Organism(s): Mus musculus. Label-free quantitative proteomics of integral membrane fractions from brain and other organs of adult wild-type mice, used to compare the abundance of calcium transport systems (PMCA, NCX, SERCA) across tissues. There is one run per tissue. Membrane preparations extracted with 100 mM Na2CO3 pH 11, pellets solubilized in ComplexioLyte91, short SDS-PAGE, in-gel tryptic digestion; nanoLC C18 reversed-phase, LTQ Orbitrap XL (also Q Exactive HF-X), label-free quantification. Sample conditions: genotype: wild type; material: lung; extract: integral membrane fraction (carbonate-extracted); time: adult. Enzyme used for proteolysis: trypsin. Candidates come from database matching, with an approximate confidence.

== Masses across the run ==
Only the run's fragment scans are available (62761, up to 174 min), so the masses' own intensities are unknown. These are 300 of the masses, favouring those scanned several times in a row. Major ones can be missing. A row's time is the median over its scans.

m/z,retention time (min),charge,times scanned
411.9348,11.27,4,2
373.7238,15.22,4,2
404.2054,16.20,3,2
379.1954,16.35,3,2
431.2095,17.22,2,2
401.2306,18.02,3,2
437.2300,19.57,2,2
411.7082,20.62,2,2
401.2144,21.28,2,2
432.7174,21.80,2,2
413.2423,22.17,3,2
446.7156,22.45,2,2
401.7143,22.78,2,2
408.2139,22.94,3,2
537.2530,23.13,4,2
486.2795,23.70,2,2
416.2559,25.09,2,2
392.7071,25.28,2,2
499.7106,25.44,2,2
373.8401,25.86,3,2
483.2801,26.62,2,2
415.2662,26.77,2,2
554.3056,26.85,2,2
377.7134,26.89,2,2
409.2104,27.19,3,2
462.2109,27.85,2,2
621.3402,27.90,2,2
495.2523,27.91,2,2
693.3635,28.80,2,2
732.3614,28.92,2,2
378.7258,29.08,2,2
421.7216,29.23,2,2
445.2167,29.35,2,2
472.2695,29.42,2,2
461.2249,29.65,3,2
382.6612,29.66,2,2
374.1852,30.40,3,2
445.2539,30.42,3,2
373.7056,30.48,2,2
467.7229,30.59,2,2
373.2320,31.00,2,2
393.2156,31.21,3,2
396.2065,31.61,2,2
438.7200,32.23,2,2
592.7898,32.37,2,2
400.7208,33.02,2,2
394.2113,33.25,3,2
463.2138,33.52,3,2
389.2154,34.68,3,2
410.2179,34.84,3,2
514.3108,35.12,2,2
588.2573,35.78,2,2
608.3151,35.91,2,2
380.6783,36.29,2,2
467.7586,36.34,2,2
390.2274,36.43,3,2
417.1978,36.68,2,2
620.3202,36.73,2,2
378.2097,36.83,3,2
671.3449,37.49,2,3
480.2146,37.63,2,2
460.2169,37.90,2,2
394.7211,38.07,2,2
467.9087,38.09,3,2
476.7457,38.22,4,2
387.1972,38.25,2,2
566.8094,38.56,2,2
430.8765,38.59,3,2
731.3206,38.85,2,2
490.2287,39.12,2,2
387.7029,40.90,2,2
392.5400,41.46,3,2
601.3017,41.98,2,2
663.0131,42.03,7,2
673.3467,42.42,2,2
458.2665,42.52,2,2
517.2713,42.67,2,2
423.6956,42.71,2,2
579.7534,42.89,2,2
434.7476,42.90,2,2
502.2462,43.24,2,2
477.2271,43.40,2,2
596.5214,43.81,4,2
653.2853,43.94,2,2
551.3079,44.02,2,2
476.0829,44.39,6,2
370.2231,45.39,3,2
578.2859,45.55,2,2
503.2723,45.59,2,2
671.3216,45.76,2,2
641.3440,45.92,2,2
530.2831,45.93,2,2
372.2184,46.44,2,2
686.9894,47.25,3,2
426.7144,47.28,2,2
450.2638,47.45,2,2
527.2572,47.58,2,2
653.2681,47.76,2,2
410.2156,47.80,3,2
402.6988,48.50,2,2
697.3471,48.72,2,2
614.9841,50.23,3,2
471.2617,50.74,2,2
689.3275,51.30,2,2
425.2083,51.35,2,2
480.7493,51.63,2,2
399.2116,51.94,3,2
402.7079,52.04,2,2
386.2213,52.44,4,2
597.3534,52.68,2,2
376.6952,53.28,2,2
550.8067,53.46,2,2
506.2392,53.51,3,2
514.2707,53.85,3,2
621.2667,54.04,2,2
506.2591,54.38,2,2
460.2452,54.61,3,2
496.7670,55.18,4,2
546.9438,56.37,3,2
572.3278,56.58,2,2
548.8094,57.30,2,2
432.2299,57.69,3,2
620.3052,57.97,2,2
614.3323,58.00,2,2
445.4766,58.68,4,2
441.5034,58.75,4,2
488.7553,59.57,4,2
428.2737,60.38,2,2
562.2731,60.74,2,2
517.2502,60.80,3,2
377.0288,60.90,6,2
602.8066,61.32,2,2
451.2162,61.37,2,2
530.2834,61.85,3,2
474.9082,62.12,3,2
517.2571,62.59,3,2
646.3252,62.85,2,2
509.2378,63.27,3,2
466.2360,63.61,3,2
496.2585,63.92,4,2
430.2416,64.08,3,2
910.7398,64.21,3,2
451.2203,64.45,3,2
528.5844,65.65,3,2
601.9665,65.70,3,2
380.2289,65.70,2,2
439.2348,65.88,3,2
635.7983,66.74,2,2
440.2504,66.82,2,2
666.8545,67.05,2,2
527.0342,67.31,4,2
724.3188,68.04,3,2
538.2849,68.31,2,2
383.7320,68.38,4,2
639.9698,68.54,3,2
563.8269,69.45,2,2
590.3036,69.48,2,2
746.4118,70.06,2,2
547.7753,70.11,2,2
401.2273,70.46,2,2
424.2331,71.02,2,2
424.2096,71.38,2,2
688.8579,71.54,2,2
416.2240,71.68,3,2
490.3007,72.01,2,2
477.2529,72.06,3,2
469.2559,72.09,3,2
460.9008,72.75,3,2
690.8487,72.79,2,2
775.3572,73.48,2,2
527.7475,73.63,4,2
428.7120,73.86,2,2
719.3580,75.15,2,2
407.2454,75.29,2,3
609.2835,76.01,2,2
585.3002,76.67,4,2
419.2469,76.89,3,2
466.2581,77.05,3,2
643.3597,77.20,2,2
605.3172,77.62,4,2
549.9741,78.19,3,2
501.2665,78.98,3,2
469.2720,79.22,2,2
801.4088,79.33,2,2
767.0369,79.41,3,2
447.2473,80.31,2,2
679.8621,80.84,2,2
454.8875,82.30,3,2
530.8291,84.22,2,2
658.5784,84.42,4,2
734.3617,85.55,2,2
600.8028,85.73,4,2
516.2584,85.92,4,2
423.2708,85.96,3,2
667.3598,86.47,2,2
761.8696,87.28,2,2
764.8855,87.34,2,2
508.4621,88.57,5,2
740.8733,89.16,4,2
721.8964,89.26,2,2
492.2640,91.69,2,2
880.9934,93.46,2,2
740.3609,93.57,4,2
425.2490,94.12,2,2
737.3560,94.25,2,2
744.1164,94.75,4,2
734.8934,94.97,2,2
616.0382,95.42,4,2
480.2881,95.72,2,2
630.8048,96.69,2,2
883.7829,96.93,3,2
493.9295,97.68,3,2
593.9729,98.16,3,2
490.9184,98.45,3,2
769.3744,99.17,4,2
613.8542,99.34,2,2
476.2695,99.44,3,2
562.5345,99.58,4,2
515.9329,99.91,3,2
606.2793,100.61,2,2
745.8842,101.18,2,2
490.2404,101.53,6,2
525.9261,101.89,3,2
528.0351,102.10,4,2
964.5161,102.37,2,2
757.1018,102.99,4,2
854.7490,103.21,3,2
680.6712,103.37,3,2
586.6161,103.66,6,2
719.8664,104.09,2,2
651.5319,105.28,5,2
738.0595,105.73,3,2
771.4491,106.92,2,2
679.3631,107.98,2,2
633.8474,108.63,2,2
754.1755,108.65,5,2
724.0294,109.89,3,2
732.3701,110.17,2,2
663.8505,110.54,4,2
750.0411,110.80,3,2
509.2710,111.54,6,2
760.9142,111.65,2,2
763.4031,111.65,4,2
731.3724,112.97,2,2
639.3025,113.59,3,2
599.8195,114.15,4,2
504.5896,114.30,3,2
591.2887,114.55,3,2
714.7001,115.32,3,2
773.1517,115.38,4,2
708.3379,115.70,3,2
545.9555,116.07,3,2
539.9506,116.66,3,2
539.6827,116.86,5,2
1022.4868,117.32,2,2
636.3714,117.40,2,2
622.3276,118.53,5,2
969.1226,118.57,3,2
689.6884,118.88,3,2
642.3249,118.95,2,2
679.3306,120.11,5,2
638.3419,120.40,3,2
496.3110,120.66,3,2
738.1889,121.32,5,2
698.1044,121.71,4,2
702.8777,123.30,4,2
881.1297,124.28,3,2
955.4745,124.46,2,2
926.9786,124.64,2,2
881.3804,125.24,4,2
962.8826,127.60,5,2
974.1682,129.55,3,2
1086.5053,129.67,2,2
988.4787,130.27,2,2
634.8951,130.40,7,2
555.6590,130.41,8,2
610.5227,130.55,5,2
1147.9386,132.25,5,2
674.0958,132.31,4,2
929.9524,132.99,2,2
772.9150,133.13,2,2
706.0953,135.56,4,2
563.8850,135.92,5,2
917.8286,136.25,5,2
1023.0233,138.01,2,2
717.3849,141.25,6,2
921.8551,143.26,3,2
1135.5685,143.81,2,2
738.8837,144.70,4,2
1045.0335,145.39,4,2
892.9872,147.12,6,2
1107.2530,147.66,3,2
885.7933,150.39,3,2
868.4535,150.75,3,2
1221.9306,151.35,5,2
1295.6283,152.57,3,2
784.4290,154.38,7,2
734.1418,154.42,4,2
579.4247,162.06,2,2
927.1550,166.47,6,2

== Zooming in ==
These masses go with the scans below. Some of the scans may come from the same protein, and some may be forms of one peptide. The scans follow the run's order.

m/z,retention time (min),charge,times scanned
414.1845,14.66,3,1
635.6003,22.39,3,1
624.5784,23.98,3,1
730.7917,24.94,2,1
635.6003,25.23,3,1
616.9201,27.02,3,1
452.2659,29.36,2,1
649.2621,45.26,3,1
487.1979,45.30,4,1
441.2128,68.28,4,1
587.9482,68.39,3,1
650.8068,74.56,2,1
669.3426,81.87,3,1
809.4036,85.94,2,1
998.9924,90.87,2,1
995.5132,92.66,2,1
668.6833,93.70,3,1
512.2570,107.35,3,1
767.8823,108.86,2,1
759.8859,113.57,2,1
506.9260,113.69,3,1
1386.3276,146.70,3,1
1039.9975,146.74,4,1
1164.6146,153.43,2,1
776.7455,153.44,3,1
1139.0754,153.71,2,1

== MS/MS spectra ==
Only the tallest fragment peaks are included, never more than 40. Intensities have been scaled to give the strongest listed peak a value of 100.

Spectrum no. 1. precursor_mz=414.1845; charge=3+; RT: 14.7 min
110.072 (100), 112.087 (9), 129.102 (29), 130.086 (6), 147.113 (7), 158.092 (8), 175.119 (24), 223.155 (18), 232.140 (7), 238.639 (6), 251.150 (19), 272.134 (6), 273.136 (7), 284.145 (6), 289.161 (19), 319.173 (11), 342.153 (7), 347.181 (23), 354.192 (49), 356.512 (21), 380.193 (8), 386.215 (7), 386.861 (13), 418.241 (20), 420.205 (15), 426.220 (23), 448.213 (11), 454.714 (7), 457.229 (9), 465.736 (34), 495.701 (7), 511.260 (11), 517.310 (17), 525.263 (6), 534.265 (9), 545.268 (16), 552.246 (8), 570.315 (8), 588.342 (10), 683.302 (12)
First choice: HLC(triox)RPC(cam)HNR
Match probability: 90%
Fragment annotation: immonium H 110.07, immonium R-NH3 112.09, y1-NH3 158.09, y1 175.12, a2 223.16, b2 251.15, y2-NH3 272.13, y2 289.16, y5++ 342.15, y6++ 420.21, y3 426.22, y7++ 495.70, y8++ 552.25, y5 683.30

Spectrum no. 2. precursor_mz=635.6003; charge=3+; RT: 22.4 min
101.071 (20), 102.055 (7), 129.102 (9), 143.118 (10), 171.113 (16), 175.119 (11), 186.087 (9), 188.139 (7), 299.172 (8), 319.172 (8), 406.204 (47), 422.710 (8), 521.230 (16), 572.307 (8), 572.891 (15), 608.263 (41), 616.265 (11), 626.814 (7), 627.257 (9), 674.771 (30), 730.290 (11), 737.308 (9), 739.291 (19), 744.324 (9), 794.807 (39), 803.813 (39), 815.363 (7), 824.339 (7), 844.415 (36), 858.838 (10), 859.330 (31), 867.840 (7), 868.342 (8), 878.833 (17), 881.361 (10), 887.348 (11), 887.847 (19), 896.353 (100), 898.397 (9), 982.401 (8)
First choice: LGQEEGH(cam)DTGSESDSSGR
Match probability: 60%
Alternative assignments: LGQEEGHD(cam)TGSESDSSGR [15%]
The doubt is over which residue is modified.
Fragment annotation for the first candidate: immonium Q 101.07, immonium E 102.06, a2 143.12, b2 171.11, y1 175.12, internal-GQ 186.09, b3 299.17, y3 319.17, y4 406.20, y5 521.23, y6 608.26, y13++ 674.77, y14-H2O++ 730.29, y7 737.31, y14++ 739.29, y15-H2O++ 794.81, y15++ 803.81, y8 824.34, y16-H2O++ 858.84, y16-NH3++ 859.33, y16++ 867.84, y16++ iso1 868.34, y9 881.36, y17-H2O++ 887.35, y17-NH3++ 887.85, y17++ 896.35, y10 982.40

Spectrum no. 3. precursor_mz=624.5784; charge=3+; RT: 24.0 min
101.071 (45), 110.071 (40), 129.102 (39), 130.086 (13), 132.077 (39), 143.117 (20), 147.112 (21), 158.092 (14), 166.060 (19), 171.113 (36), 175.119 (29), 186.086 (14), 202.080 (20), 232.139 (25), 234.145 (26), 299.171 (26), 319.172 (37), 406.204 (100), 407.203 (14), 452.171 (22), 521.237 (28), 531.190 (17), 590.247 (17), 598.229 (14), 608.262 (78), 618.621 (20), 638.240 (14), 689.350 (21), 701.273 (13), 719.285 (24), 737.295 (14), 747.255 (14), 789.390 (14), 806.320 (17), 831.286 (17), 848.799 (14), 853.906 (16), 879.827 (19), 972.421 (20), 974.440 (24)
First choice: LGQEEGHDTGSESDSSGR with an aluminium ion in place of three protons (+23.958 Da); the site is not settled
Match probability: 90%
Fragment annotation: immonium Q 101.07, immonium H 110.07, a2 143.12, y1-NH3 158.09, b2 171.11, y1 175.12, internal-GQ 186.09, y2 232.14, b3 299.17, y3 319.17, y4 406.20, b4 452.17, y5 521.24, y6-H2O 590.25, y6 608.26, b6 638.24, y7-H2O 719.29, y7 737.30, y8-H2O 806.32, y17++ 879.83

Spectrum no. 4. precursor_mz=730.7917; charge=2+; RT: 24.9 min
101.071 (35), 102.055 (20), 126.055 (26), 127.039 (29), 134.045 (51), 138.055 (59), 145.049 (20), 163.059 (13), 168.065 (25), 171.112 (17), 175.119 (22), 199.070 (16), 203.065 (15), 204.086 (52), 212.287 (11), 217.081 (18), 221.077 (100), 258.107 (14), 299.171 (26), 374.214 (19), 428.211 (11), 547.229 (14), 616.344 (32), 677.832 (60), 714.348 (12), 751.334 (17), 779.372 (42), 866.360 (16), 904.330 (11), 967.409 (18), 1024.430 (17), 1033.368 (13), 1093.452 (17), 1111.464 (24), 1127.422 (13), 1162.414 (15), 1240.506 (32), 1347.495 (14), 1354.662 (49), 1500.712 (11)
First choice: LGQEEGHDTGSESD
Match probability: 99%
Fragment annotation: immonium Q 101.07, immonium E 102.06, y1 134.05, b2 171.11, internal-DT-H2O 199.07, y2-H2O 203.07, internal-DT 217.08, y2 221.08, internal-QE 258.11, b3 299.17, b4 428.21, b11-H2O++ 547.23, b7 751.33, b8 866.36, y9 904.33, b9 967.41, b10 1024.43, y10 1033.37, b11-H2O 1093.45, b11 1111.46, y11 1162.41, b12 1240.51, y13 1347.50

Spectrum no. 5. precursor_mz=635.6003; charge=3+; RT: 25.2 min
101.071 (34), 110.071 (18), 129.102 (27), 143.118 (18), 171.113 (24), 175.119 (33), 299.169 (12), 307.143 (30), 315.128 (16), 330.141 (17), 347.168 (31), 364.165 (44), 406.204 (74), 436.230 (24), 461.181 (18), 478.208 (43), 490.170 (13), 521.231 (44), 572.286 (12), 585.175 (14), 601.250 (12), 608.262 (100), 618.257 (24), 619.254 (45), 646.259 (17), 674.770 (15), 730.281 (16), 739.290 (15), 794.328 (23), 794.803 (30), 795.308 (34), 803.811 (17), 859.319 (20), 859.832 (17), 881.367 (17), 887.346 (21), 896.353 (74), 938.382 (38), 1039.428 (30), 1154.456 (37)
Relative to scan 3, this peptide measures about 33.07 Da heavier. The peaks in common include that scan's b2, b3, y1, y4, y5 and y6. Moved by the same mass, divided by the ion's charge: scan 3's y17++ to 896.35.
First choice: LGQEEGHDTGSE(cam)SDSSGR
Match probability: 90%
Fragment annotation: immonium Q 101.07, immonium H 110.07, a2 143.12, b2 171.11, y1 175.12, b3 299.17, internal-GQE 315.13, y4 406.20, y9-NH3++ 461.18, y5 521.23, y6 608.26, y12++ 646.26, y13++ 674.77, y14-H2O++ 730.28, y14++ 739.29, y7 794.33, y15-H2O++ 794.80, y15-NH3++ 795.31, y15++ 803.81, y8 881.37, y17-H2O++ 887.35, y17++ 896.35, y9 938.38, y10 1039.43, y11 1154.46

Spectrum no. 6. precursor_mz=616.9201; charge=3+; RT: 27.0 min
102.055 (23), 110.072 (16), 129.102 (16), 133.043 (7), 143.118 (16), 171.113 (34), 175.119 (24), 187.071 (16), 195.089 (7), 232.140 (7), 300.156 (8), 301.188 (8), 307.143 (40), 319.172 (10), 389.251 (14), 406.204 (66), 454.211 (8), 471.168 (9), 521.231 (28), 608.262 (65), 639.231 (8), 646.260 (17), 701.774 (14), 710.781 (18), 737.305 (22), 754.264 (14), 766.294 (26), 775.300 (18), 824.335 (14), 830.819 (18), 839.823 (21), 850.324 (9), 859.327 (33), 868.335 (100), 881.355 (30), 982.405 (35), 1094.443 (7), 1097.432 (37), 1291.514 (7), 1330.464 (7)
Against scan 5, this peptide measures about 56.04 Da lighter. The peaks in common include that scan's b2, y1, y4, y5 and y6. Moved by the same mass, divided by the ion's charge: that scan's y17++ to 868.34.
First choice: LGQ(deam)EEGHDTGSESDSSGR
Match probability: 99%
Fragment annotation: immonium E 102.06, immonium H 110.07, a2 143.12, b2 171.11, y1 175.12, internal-GQ(deam) 187.07, y4-NH3++ 195.09, y2 232.14, b3 300.16, y3 319.17, y4 406.20, y5 521.23, y6 608.26, y13++ 646.26, y14-H2O++ 701.77, y14++ 710.78, y7 737.31, y15-H2O++ 766.29, y15++ 775.30, y8 824.34, y16-H2O++ 830.82, y16++ 839.82, b8-NH3 850.32, y17-H2O++ 859.33, y17++ 868.34, y9 881.36, y10 982.41, b11-H2O 1094.44, y11 1097.43, y13 1291.51

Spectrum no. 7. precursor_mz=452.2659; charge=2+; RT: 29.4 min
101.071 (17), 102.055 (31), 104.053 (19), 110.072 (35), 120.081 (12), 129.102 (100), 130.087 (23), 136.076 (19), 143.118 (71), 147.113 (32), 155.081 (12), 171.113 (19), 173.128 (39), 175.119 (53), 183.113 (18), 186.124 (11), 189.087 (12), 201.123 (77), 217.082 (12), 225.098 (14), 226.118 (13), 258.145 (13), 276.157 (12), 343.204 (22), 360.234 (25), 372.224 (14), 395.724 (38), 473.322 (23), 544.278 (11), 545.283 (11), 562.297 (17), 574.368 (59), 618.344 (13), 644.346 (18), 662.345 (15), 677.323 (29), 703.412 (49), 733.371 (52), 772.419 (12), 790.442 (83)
First choice: LSETLGRK
Match probability: 99%
Fragment annotation: immonium E 102.06, y1-H2O 129.10, y1-NH3 130.09, internal-LG-CO 143.12, y1 147.11, internal-LG 171.11, a2 173.13, b2-H2O 183.11, internal-SE-CO 189.09, b2 201.12, internal-SE 217.08, y3-NH3 343.20, y3 360.23, y7++ 395.72, y4 473.32, y5 574.37, y6 703.41, y7 790.44

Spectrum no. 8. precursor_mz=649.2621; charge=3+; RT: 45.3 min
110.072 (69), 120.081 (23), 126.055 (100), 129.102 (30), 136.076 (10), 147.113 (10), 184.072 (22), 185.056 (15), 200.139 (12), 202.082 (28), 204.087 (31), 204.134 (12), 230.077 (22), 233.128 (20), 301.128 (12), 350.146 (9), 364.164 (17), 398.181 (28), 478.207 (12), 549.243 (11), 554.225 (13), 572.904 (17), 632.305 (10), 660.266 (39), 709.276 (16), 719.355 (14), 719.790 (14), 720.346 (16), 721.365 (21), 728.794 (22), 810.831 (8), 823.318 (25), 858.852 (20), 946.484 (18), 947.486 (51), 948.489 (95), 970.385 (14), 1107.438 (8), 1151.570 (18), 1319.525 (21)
First choice: NDPYHPDHFNC(cam)ANC(cam)GK
Match probability: 99%
Fragment annotation: immonium H 110.07, immonium F 120.08, y1-H2O 129.10, immonium Y 136.08, y1 147.11, a2 202.08, y2 204.13, b2 230.08, internal-YH 301.13, internal-HPD 350.15, y3 364.16, internal-PYH 398.18, y4 478.21, y5 549.24, y9++ 554.23, y14+++ 572.90, y11++ 660.27, y6 709.28, y12-H2O++ 719.79, y12++ 728.79, y7 823.32, y14++ 858.85, y8 970.39, y9 1107.44, y11 1319.53

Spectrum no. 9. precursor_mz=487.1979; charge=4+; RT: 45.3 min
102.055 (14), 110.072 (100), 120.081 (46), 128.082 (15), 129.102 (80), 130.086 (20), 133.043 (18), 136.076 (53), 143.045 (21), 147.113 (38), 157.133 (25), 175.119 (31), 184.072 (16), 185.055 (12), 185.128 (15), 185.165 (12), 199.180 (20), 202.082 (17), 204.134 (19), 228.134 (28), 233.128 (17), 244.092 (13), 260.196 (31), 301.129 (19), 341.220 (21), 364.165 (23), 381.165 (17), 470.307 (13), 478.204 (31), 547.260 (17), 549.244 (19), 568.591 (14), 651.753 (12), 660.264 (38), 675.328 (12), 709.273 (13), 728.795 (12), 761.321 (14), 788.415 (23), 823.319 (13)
The same neutral mass as scan 8, in a different charge state and at about the same time. Recurring here: that scan's y2, y3, y4, y5, y6, y7, y11++ and y12++.
First choice: NDPYHPDHFNC(cam)ANC(cam)GK
Match probability: 99%
Fragment annotation: immonium H 110.07, immonium F 120.08, y1-H2O 129.10, y1-NH3 130.09, immonium C(cam) 133.04, immonium Y 136.08, y1 147.11, a2 202.08, y2 204.13, internal-YH 301.13, y3 364.17, y4 478.20, y5 549.24, y11-NH3++ 651.75, y11++ 660.26, y6 709.27, y12++ 728.80, y7 823.32

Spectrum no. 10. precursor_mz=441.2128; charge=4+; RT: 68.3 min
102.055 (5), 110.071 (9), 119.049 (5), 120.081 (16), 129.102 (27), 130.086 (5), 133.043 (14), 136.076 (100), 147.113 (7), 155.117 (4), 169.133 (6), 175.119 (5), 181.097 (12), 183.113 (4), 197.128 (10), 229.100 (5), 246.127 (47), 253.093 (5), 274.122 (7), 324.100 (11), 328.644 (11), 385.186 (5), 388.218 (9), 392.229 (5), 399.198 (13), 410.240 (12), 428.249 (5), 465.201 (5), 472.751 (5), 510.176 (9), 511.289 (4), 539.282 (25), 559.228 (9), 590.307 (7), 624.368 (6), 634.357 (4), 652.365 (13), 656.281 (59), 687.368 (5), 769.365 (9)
First choice: ELKGELYC(cam)LPC(cam)HDK
Match probability: 99%
Fragment annotation: a1 102.06, immonium H 110.07, y1-H2O 129.10, y1-NH3 130.09, immonium C(cam) 133.04, immonium Y 136.08, y1 147.11, internal-C(cam)L-CO 246.13, internal-HD 253.09, internal-C(cam)L 274.12, internal-YC(cam) 324.10, y5++ 328.64, y6++ 385.19, y3 399.20, b4-H2O 410.24, b4 428.25, y7++ 465.20, internal-PC(cam)HD 510.18, b5-H2O 539.28, y4 559.23, b6-H2O 652.37, y5 656.28, y6 769.37

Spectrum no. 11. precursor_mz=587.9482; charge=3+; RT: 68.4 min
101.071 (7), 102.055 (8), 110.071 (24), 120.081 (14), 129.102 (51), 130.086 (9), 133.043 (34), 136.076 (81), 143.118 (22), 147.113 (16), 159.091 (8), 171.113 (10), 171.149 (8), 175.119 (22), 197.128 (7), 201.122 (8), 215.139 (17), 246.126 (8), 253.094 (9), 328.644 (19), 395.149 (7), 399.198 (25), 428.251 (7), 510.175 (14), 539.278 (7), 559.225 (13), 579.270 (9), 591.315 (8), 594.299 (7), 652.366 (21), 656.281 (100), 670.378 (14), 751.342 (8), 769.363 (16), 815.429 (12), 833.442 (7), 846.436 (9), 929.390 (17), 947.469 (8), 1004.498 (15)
Same neutral mass as scan 10, at another charge and at about the same time. Shared peaks include that scan's b4, y1, y3, y4, y5, y5++ and y6.
First choice: ELKGELYC(cam)LPC(cam)HDK
Match probability: 99%
Fragment annotation: a1 102.06, immonium H 110.07, y1-H2O 129.10, y1-NH3 130.09, immonium C(cam) 133.04, immonium Y 136.08, y1 147.11, a2 215.14, internal-HD 253.09, y5++ 328.64, internal-PC(cam)H 395.15, y3 399.20, b4 428.25, internal-PC(cam)HD 510.18, b5-H2O 539.28, y4 559.23, b6-H2O 652.37, y5 656.28, b6 670.38, y6-H2O 751.34, y6 769.36, b7-H2O 815.43, b7 833.44, y7 929.39

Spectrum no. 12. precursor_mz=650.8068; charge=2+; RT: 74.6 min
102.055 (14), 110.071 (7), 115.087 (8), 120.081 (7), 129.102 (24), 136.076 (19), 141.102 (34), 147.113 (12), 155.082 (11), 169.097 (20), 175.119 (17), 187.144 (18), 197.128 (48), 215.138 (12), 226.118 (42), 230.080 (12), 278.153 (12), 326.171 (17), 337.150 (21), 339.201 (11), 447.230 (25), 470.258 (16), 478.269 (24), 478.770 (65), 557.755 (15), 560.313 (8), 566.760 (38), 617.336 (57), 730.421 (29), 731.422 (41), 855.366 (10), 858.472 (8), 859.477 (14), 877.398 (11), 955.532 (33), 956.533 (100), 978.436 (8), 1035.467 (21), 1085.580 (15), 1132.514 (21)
First choice: PAPGTYC(cam)YIMK
Match probability: 99%
Fragment annotation: y1-H2O 129.10, immonium Y 136.08, a2 141.10, y1 147.11, b2 169.10, internal-APG 226.12, y2 278.15, y9-H2O++ 557.76, y9++ 566.76, y6 877.40, y7 978.44, y8 1035.47, y9 1132.51

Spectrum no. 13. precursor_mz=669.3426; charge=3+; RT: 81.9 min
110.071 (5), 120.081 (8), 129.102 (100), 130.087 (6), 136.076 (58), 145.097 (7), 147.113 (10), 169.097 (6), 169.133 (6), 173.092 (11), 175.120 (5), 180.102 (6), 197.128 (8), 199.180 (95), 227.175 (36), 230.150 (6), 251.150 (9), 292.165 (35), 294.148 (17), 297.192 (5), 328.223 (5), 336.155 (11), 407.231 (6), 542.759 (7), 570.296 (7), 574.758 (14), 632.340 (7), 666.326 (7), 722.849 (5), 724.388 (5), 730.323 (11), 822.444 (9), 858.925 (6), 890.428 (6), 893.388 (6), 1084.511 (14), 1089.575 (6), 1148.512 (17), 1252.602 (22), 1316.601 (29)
First choice: LLTAYKPAPGTYC(cam)YIM(ox)K
Match probability: 99%
Fragment annotation: y1-H2O 129.10, y1-NH3 130.09, immonium Y 136.08, internal-TA-CO 145.10, y1 147.11, internal-PA 169.10, internal-TA 173.09, a2 199.18, b2 227.18, y2-CH4SO 230.15, internal-YK 292.17, y2 294.15, internal-KPA 297.19, b3 328.22, internal-TAY 336.16, y3 407.23, y9-CH4SO++ 542.76, y4 570.30, y9++ 574.76, y5-CH4SO 666.33, y12++ 722.85, y5 730.32, y15++ 890.43, y6 893.39, y9-CH4SO 1084.51, y9 1148.51, y11-CH4SO 1252.60, y11 1316.60

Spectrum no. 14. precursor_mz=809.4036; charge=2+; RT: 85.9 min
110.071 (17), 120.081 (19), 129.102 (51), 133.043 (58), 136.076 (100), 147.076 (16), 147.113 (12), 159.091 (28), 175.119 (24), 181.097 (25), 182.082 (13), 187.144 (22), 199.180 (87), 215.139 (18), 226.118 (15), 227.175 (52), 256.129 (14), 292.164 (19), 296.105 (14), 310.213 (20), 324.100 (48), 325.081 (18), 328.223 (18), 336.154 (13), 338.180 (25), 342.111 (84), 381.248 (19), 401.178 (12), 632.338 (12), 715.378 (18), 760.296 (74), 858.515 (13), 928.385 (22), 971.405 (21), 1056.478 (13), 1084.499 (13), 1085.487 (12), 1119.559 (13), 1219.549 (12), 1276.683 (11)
Relative to scan 13, this peptide measures about 388.21 Da lighter. The peaks in common include scan 13's b2 and b3. Moved by the same mass: that scan's y4 to 182.08 (y1 here), y5 to 342.11 (y2 here), y9 to 760.30 (y6 here), y11 to 928.39 (y8 here).
First choice: LLTAYKPAPGTYC(cam)Y
Match probability: 99%
Fragment annotation: immonium C(cam) 133.04, immonium Y 136.08, y1 182.08, internal-LT-CO 187.14, a2 199.18, internal-LT 215.14, internal-APG 226.12, b2 227.18, internal-PGT 256.13, internal-YK 292.16, b3-H2O 310.21, y2-H2O 324.10, b3 328.22, internal-TAY 336.15, y2 342.11, b4-H2O 381.25, y6 760.30, b8 858.52, y8 928.39, y9 1056.48, y10 1219.55, b12 1276.68

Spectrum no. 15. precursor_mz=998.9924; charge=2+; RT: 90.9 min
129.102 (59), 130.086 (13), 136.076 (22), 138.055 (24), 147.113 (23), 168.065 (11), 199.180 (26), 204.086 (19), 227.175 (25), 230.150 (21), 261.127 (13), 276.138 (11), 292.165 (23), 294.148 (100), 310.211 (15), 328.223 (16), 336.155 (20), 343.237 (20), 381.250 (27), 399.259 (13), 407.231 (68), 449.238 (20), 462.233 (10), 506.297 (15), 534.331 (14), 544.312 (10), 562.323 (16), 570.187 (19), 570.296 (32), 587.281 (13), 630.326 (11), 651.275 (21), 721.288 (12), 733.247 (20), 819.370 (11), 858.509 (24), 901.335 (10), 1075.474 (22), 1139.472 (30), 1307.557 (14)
Against scan 13, the neutral mass is about 9.04 Da lighter. Recurring here: scan 13's b2, b3, y1, y2, y3 and y4. Moved by the same mass: that scan's y5 to 721.29, y9 to 1139.47, y11 to 1307.56.
First choice: LLTAYKPAPGTYC(triox)YIM(ox)K
Match probability: 90%
Fragment annotation: y1-H2O 129.10, y1-NH3 130.09, immonium Y 136.08, y1 147.11, a2 199.18, b2 227.18, y2-CH4SO 230.15, internal-IM(ox) 261.13, y2-H2O 276.14, internal-YK 292.17, y2 294.15, b3-H2O 310.21, b3 328.22, internal-TAY 336.16, b4-H2O 381.25, b4 399.26, y3 407.23, internal-LTAY 449.24, y4-CH4SO 506.30, a5 534.33, b5-H2O 544.31, b5 562.32, internal-PGTYC(triox) 570.19, y4 570.30, internal-PAPGTY 587.28, y5 721.29, internal-PGTYC(triox)Y 733.25, b8 858.51, y9-CH4SO 1075.47, y9 1139.47, y11 1307.56

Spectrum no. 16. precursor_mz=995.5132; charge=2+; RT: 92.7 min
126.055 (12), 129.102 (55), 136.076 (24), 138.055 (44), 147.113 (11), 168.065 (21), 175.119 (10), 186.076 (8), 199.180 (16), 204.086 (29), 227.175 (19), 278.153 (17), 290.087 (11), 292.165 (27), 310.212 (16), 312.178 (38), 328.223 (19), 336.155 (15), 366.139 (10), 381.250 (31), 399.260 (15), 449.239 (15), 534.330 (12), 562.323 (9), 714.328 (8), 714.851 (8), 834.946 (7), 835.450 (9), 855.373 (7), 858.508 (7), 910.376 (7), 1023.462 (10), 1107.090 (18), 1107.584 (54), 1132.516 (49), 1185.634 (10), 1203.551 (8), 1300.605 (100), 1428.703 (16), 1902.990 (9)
Against scan 13, this peptide measures about 15.99 Da lighter. Recurring here: that scan's b2, b3 and y1. Moved by the same mass, divided by the ion's charge: scan 13's y2 to 278.15, y5 to 714.33, y9 to 1132.52, y11 to 1300.61, y12++ to 714.85.
First choice: LLTAYKPAPGTYC(cam)YIMK
Match probability: 99%
Fragment annotation: y1-H2O 129.10, immonium Y 136.08, y1 147.11, a2 199.18, b2 227.18, y2 278.15, internal-YK 292.17, b3-H2O 310.21, b3 328.22, internal-TAY 336.16, b4-H2O 381.25, b4 399.26, internal-LTAY 449.24, a5 534.33, b5 562.32, y5 714.33, y12++ 714.85, b8 858.51, y9 1132.52, y10 1203.55, y11 1300.61, y12 1428.70

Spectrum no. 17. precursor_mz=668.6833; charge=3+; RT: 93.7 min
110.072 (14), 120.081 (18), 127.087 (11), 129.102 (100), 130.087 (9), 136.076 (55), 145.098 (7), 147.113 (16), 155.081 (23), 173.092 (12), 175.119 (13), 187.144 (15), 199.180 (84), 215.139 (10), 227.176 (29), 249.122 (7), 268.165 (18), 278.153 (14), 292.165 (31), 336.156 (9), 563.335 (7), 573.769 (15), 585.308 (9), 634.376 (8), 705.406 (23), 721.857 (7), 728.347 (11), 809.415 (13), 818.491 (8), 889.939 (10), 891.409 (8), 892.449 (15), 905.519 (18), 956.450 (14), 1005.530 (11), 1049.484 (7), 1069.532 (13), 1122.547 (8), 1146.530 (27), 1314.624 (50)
Compared with scan 16, this peptide measures about 14.02 Da heavier. The peaks in common include scan 16's b2, y1 and y2. Moved by the same mass, divided by the ion's charge: scan 16's y5 to 728.35, y9 to 1146.53, y11 to 1314.62, y12++ to 721.86.
First choice: LLTAYKPAPGTYC(pam)YIMK
Match probability: 70%
Fragment annotation: internal-PG-CO 127.09, y1-H2O 129.10, y1-NH3 130.09, immonium Y 136.08, internal-TA-CO 145.10, y1 147.11, internal-PG 155.08, internal-TA 173.09, internal-LT-CO 187.14, a2 199.18, internal-LT 215.14, b2 227.18, y2 278.15, internal-YK 292.17, internal-TAY 336.16, y9++ 573.77, y12++ 721.86, y5 728.35, y6 891.41, y8 1049.48, y9 1146.53, y11 1314.62

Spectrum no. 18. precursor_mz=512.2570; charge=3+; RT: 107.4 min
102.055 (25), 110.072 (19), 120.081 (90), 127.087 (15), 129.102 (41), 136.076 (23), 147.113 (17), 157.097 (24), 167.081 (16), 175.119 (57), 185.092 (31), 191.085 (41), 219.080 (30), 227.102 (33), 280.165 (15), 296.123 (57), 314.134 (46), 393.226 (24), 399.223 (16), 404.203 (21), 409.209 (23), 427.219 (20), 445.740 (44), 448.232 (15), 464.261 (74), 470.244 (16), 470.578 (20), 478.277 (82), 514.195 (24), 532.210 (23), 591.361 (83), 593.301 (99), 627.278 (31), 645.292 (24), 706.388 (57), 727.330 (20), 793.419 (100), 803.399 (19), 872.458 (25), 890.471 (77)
First choice: M(ox)APESIPSLEAFAR
Match probability: 99%
Fragment annotation: immonium E 102.06, immonium F 120.08, internal-PS-CO 157.10, internal-PS-H2O 167.08, y1 175.12, internal-PS 185.09, a2 191.09, b2 219.08, internal-PE 227.10, internal-PES-H2O 296.12, internal-PES 314.13, y3 393.23, internal-PESI 427.22, y8++ 445.74, y4 464.26, b5-H2O 514.20, b5 532.21, y5 593.30, b6-H2O 627.28, b6 645.29, y6 706.39, y7 793.42, y8-H2O 872.46, y8 890.47

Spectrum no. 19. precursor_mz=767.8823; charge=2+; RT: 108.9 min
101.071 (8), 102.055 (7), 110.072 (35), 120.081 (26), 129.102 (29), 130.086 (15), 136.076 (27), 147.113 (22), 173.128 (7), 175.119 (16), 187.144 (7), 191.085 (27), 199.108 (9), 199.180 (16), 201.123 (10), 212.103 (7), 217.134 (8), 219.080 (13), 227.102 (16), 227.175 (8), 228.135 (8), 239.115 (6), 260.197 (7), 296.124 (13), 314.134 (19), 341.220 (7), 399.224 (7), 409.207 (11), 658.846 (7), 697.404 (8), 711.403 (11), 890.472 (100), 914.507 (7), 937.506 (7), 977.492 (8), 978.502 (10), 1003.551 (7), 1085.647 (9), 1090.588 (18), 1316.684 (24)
Same neutral mass as scan 18, in a different charge state, but 2 min later. Shared peaks include scan 18's b2, y1 and y8.
First choice: M(ox)APESIPSLEAFAR
Match probability: 90%
Fragment annotation: immonium E 102.06, immonium F 120.08, y1 175.12, a2 191.09, b2 219.08, internal-PES-H2O 296.12, internal-PES 314.13, y12++ 658.85, y8 890.47, y9 1003.55, y10 1090.59, y12 1316.68

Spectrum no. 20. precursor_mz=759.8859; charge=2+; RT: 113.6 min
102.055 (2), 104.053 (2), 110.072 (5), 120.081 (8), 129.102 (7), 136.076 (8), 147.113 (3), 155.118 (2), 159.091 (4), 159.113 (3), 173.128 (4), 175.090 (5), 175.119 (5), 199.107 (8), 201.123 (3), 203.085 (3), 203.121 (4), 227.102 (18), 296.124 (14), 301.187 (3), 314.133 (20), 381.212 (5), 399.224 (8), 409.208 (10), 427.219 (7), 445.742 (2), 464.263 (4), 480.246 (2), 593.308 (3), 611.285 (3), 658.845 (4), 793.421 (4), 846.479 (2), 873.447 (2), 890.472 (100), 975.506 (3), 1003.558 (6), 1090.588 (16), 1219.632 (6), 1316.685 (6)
Relative to scan 18, this peptide measures about 15.99 Da lighter. The peaks in common include that scan's y1, y4, y5, y7, y8 and y8++. Shifted by that mass: that scan's b2 to 203.09.
First choice: MAPESIPSLEAFAR
Match probability: 99%
Fragment annotation: immonium E 102.06, immonium M 104.05, immonium F 120.08, internal-SI-CO 173.13, a2 175.09, y1 175.12, internal-PE-CO 199.11, internal-SI 201.12, b2 203.09, internal-PE 227.10, internal-PES-H2O 296.12, internal-PES 314.13, internal-PESI 427.22, y8++ 445.74, y4 464.26, y5 593.31, b6-H2O 611.29, y12++ 658.85, y7 793.42, y8-NH3 873.45, y8 890.47, y9 1003.56, y10 1090.59, y11 1219.63, y12 1316.69

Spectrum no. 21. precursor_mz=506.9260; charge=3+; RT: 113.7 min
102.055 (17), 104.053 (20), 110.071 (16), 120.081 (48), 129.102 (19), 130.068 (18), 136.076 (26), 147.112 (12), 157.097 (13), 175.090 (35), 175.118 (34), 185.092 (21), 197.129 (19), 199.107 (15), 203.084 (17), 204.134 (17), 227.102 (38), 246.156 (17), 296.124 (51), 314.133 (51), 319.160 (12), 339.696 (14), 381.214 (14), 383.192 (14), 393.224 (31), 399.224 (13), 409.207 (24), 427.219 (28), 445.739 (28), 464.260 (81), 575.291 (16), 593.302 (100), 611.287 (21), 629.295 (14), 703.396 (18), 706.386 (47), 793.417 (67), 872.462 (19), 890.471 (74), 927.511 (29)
Same neutral mass as scan 20, in a different charge state and at about the same time. Shared peaks include that scan's b2, y1, y4, y5, y7, y8 and y8++.
First choice: MAPESIPSLEAFAR
Match probability: 99%
Fragment annotation: immonium E 102.06, immonium M 104.05, immonium F 120.08, internal-PS-CO 157.10, a2 175.09, y1 175.12, internal-PS 185.09, internal-PE-CO 199.11, b2 203.08, internal-PE 227.10, y2 246.16, internal-PES-H2O 296.12, internal-PES 314.13, y3 393.22, internal-PESI 427.22, y8++ 445.74, y4 464.26, y5-H2O 575.29, y5 593.30, b6-H2O 611.29, b6 629.30, y6 706.39, y7 793.42, y8-H2O 872.46, y8 890.47

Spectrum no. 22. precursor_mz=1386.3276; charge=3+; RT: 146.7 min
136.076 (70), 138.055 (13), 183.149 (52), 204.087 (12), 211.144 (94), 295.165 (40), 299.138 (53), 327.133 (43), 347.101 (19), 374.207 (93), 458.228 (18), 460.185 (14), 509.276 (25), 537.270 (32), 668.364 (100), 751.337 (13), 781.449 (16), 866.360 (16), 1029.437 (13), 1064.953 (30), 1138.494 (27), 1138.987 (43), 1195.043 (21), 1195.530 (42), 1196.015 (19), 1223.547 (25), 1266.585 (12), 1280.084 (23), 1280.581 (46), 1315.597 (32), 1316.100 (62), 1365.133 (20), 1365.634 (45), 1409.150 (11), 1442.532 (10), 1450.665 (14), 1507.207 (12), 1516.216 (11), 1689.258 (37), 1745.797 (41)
First choice: LGQEEGHDTGSESDSSGRDLAFLGLAVSTLC(cam)GELPLYYI
Match probability: 90%
Fragment annotation: immonium Y 136.08, y2 295.17, internal-C(cam)GE 347.10, internal-PLY 374.21, y3 458.23, internal-LC(cam)GE 460.19, internal-PLYY 537.27, y5 668.36, b7 751.34, y6 781.45, b8 866.36, b20++ 1029.44, b21++ 1064.95, b22++ 1138.49, b22++ iso1 1138.99, b24++ 1223.55, b25++ 1280.08, b25++ iso1 1280.58, b26++ 1315.60, b26++ iso1 1316.10, b27++ 1365.13, b27++ iso1 1365.63, b29-NH3++ 1450.67, b30-NH3++ 1507.21

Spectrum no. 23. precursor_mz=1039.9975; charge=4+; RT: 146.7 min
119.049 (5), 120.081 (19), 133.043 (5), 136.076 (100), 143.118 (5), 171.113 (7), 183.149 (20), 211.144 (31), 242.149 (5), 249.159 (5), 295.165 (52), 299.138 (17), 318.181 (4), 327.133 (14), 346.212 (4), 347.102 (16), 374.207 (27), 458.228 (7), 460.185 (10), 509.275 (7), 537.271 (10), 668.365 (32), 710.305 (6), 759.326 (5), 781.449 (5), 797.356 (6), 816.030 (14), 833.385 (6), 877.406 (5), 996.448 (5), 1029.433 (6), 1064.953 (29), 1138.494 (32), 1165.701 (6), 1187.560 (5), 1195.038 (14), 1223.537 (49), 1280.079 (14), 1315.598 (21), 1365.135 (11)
The same neutral mass as scan 22, in a different charge state and at about the same time. Recurring here: scan 22's b24++, b25++, b26++, b27++, y2, y3, y5 and y6.
First choice: LGQEEGHDTGSESDSSGRDLAFLGLAVSTLC(cam)GELPLYYI
Match probability: 90%
Fragment annotation: immonium F 120.08, immonium C(cam) 133.04, immonium Y 136.08, a2 143.12, b2 171.11, internal-LP-CO 183.15, internal-LP 211.14, internal-GLA 242.15, y2 295.17, internal-YY-CO 299.14, internal-FLG 318.18, internal-YY 327.13, internal-C(cam)GE 347.10, internal-PLY 374.21, y3 458.23, internal-LC(cam)GE 460.19, internal-PLYY 537.27, y5 668.37, b21+++ 710.31, b22+++ 759.33, y6 781.45, b24+++ 816.03, b26+++ 877.41, b20++ 1029.43, b21++ 1064.95, b22++ 1138.49, b23++ 1195.04, b24++ 1223.54, b25++ 1280.08, b26++ 1315.60, b27++ 1365.14

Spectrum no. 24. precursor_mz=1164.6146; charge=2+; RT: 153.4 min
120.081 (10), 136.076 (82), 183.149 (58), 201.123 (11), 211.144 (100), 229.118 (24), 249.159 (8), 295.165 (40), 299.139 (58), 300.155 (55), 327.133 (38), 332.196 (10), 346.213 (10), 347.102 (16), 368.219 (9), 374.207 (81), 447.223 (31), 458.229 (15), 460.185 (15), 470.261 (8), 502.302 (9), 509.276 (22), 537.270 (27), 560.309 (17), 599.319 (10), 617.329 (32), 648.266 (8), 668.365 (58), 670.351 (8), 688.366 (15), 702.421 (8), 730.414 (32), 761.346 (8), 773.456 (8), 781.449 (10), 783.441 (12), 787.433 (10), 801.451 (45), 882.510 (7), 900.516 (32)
Relative to scan 23, this peptide measures about 1828.75 Da lighter. Shared peaks include scan 23's y2, y3, y5 and y6.
First choice: DLAFLGLAVSTLC(cam)GELPLYYI
Match probability: 99%
Fragment annotation: immonium F 120.08, immonium Y 136.08, internal-LP-CO 183.15, a2 201.12, internal-LP 211.14, b2 229.12, y2 295.17, internal-YY-CO 299.14, b3 300.16, internal-YY 327.13, internal-LAF 332.20, internal-C(cam)GE 347.10, internal-PLY 374.21, b4 447.22, y3 458.23, internal-LC(cam)GE 460.19, internal-PLYY 537.27, b5 560.31, b6-H2O 599.32, b6 617.33, y5 668.37, a7 702.42, b7 730.41, a8 773.46, y6 781.45, b8-H2O 783.44, b8 801.45, b9-H2O 882.51, b9 900.52

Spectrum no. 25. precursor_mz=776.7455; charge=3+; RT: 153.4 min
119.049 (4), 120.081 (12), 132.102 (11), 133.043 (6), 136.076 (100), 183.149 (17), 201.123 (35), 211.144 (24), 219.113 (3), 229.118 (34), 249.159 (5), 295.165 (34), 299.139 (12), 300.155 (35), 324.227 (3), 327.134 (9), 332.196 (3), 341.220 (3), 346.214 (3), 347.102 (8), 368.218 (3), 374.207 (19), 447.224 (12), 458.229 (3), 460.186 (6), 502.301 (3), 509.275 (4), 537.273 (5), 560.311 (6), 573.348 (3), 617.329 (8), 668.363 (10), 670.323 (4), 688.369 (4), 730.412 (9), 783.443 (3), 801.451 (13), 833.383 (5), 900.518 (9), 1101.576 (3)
Same neutral mass as scan 24, at another charge and at about the same time. The peaks in common include that scan's b5, b6, b7, b8, b9, y2, y3 and y5.
First choice: DLAFLGLAVSTLC(cam)GELPLYYI
Match probability: 99%
Fragment annotation: immonium F 120.08, y1 132.10, immonium C(cam) 133.04, immonium Y 136.08, internal-LP-CO 183.15, a2 201.12, internal-LP 211.14, internal-AF 219.11, b2 229.12, y2 295.17, internal-YY-CO 299.14, b3 300.16, internal-LPL 324.23, internal-YY 327.13, internal-LAF 332.20, internal-GLAV 341.22, internal-C(cam)GE 347.10, internal-PLY 374.21, b4 447.22, y3 458.23, internal-LC(cam)GE 460.19, internal-PLYY 537.27, b5 560.31, b6 617.33, y5 668.36, b7 730.41, b8-H2O 783.44, b8 801.45, b9 900.52

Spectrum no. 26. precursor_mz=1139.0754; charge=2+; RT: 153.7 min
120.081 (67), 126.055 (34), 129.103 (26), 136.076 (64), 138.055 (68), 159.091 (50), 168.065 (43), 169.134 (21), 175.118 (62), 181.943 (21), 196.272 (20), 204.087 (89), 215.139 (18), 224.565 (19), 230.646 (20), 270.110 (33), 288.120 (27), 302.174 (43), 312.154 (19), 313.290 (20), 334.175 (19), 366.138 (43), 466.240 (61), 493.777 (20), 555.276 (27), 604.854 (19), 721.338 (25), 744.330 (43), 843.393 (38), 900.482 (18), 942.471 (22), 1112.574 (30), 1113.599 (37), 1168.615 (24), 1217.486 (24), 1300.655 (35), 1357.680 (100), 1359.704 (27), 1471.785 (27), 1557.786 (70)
First choice: ADTIATFSIGSTGIVVYDYQR
Match probability: 99%
Fragment annotation: immonium F 120.08, immonium Y 136.08, y1 175.12, internal-TI 215.14, b3-H2O 270.11, b3 288.12, y3 466.24, b6-H2O 555.28, y5 744.33, y6 843.39, y7 942.47, y9 1112.57, y11 1300.66, y12 1357.68, y14 1557.79

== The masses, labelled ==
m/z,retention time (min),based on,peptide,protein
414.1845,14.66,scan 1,HLC(triox)RPC(cam)HNR,Lims1 (or a close relative)
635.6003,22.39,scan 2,LGQEEGH(cam)DTGSESDSSGR (uncertain),"Sftpc, if the peptide is right"
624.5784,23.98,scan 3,LGQEEGHDTGSESDSSGR with an aluminium ion in place of three protons (+23.958 Da) (unlocalised),Sftpc
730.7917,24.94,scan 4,LGQEEGHDTGSESD,Sftpc
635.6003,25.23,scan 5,LGQEEGHDTGSE(cam)SDSSGR,Sftpc
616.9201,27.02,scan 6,LGQ(deam)EEGHDTGSESDSSGR,Sftpc
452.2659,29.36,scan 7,LSETLGRK,Lims1
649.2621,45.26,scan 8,NDPYHPDHFNC(cam)ANC(cam)GK,Lims1
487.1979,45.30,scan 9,NDPYHPDHFNC(cam)ANC(cam)GK,Lims1
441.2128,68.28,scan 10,ELKGELYC(cam)LPC(cam)HDK,Lims1 (or a close relative)
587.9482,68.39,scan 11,ELKGELYC(cam)LPC(cam)HDK,Lims1 (or a close relative)
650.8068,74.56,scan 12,PAPGTYC(cam)YIMK,Sftpc
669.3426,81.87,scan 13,LLTAYKPAPGTYC(cam)YIM(ox)K,Sftpc
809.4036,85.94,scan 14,LLTAYKPAPGTYC(cam)Y,Sftpc
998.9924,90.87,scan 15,LLTAYKPAPGTYC(triox)YIM(ox)K,Sftpc
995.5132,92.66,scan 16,LLTAYKPAPGTYC(cam)YIMK,Sftpc
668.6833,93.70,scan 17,LLTAYKPAPGTYC(pam)YIMK (uncertain),"Sftpc, if the peptide is right"
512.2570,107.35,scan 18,M(ox)APESIPSLEAFAR,Sftpc
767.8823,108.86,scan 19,M(ox)APESIPSLEAFAR,Sftpc
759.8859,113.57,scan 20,MAPESIPSLEAFAR,Sftpc
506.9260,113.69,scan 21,MAPESIPSLEAFAR,Sftpc
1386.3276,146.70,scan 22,LGQEEGHDTGSESDSSGRDLAFLGLAVSTLC(cam)GELPLYYI,Sftpc
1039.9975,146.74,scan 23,LGQEEGHDTGSESDSSGRDLAFLGLAVSTLC(cam)GELPLYYI,Sftpc
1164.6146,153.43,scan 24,DLAFLGLAVSTLC(cam)GELPLYYI,Sftpc
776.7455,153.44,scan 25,DLAFLGLAVSTLC(cam)GELPLYYI,Sftpc
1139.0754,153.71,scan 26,ADTIATFSIGSTGIVVYDYQR,Sftpc

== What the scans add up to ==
- Scans 1, 7, 8, 9, 10 and 11: 4 peptides of LIM and senescent cell antigen-like-containing domain protein 1 (Lims1, Q99JW4). These scans cover residues 116-124, 151-166, 174-187 and 318-325 of its 325 residues. 2 of the peptides could also come from a close relative.
- Scans 3, 4, 5, 6, 12, 13, 14, 15, 16, 18, 19, 20, 21, 22, 23, 24, 25 and 26: 9 peptides of Surfactant protein C (Sftpc, P21841). These scans cover residues 88-139 and 155-193 of its 193 residues. Scans 2 and 17 may belong here too.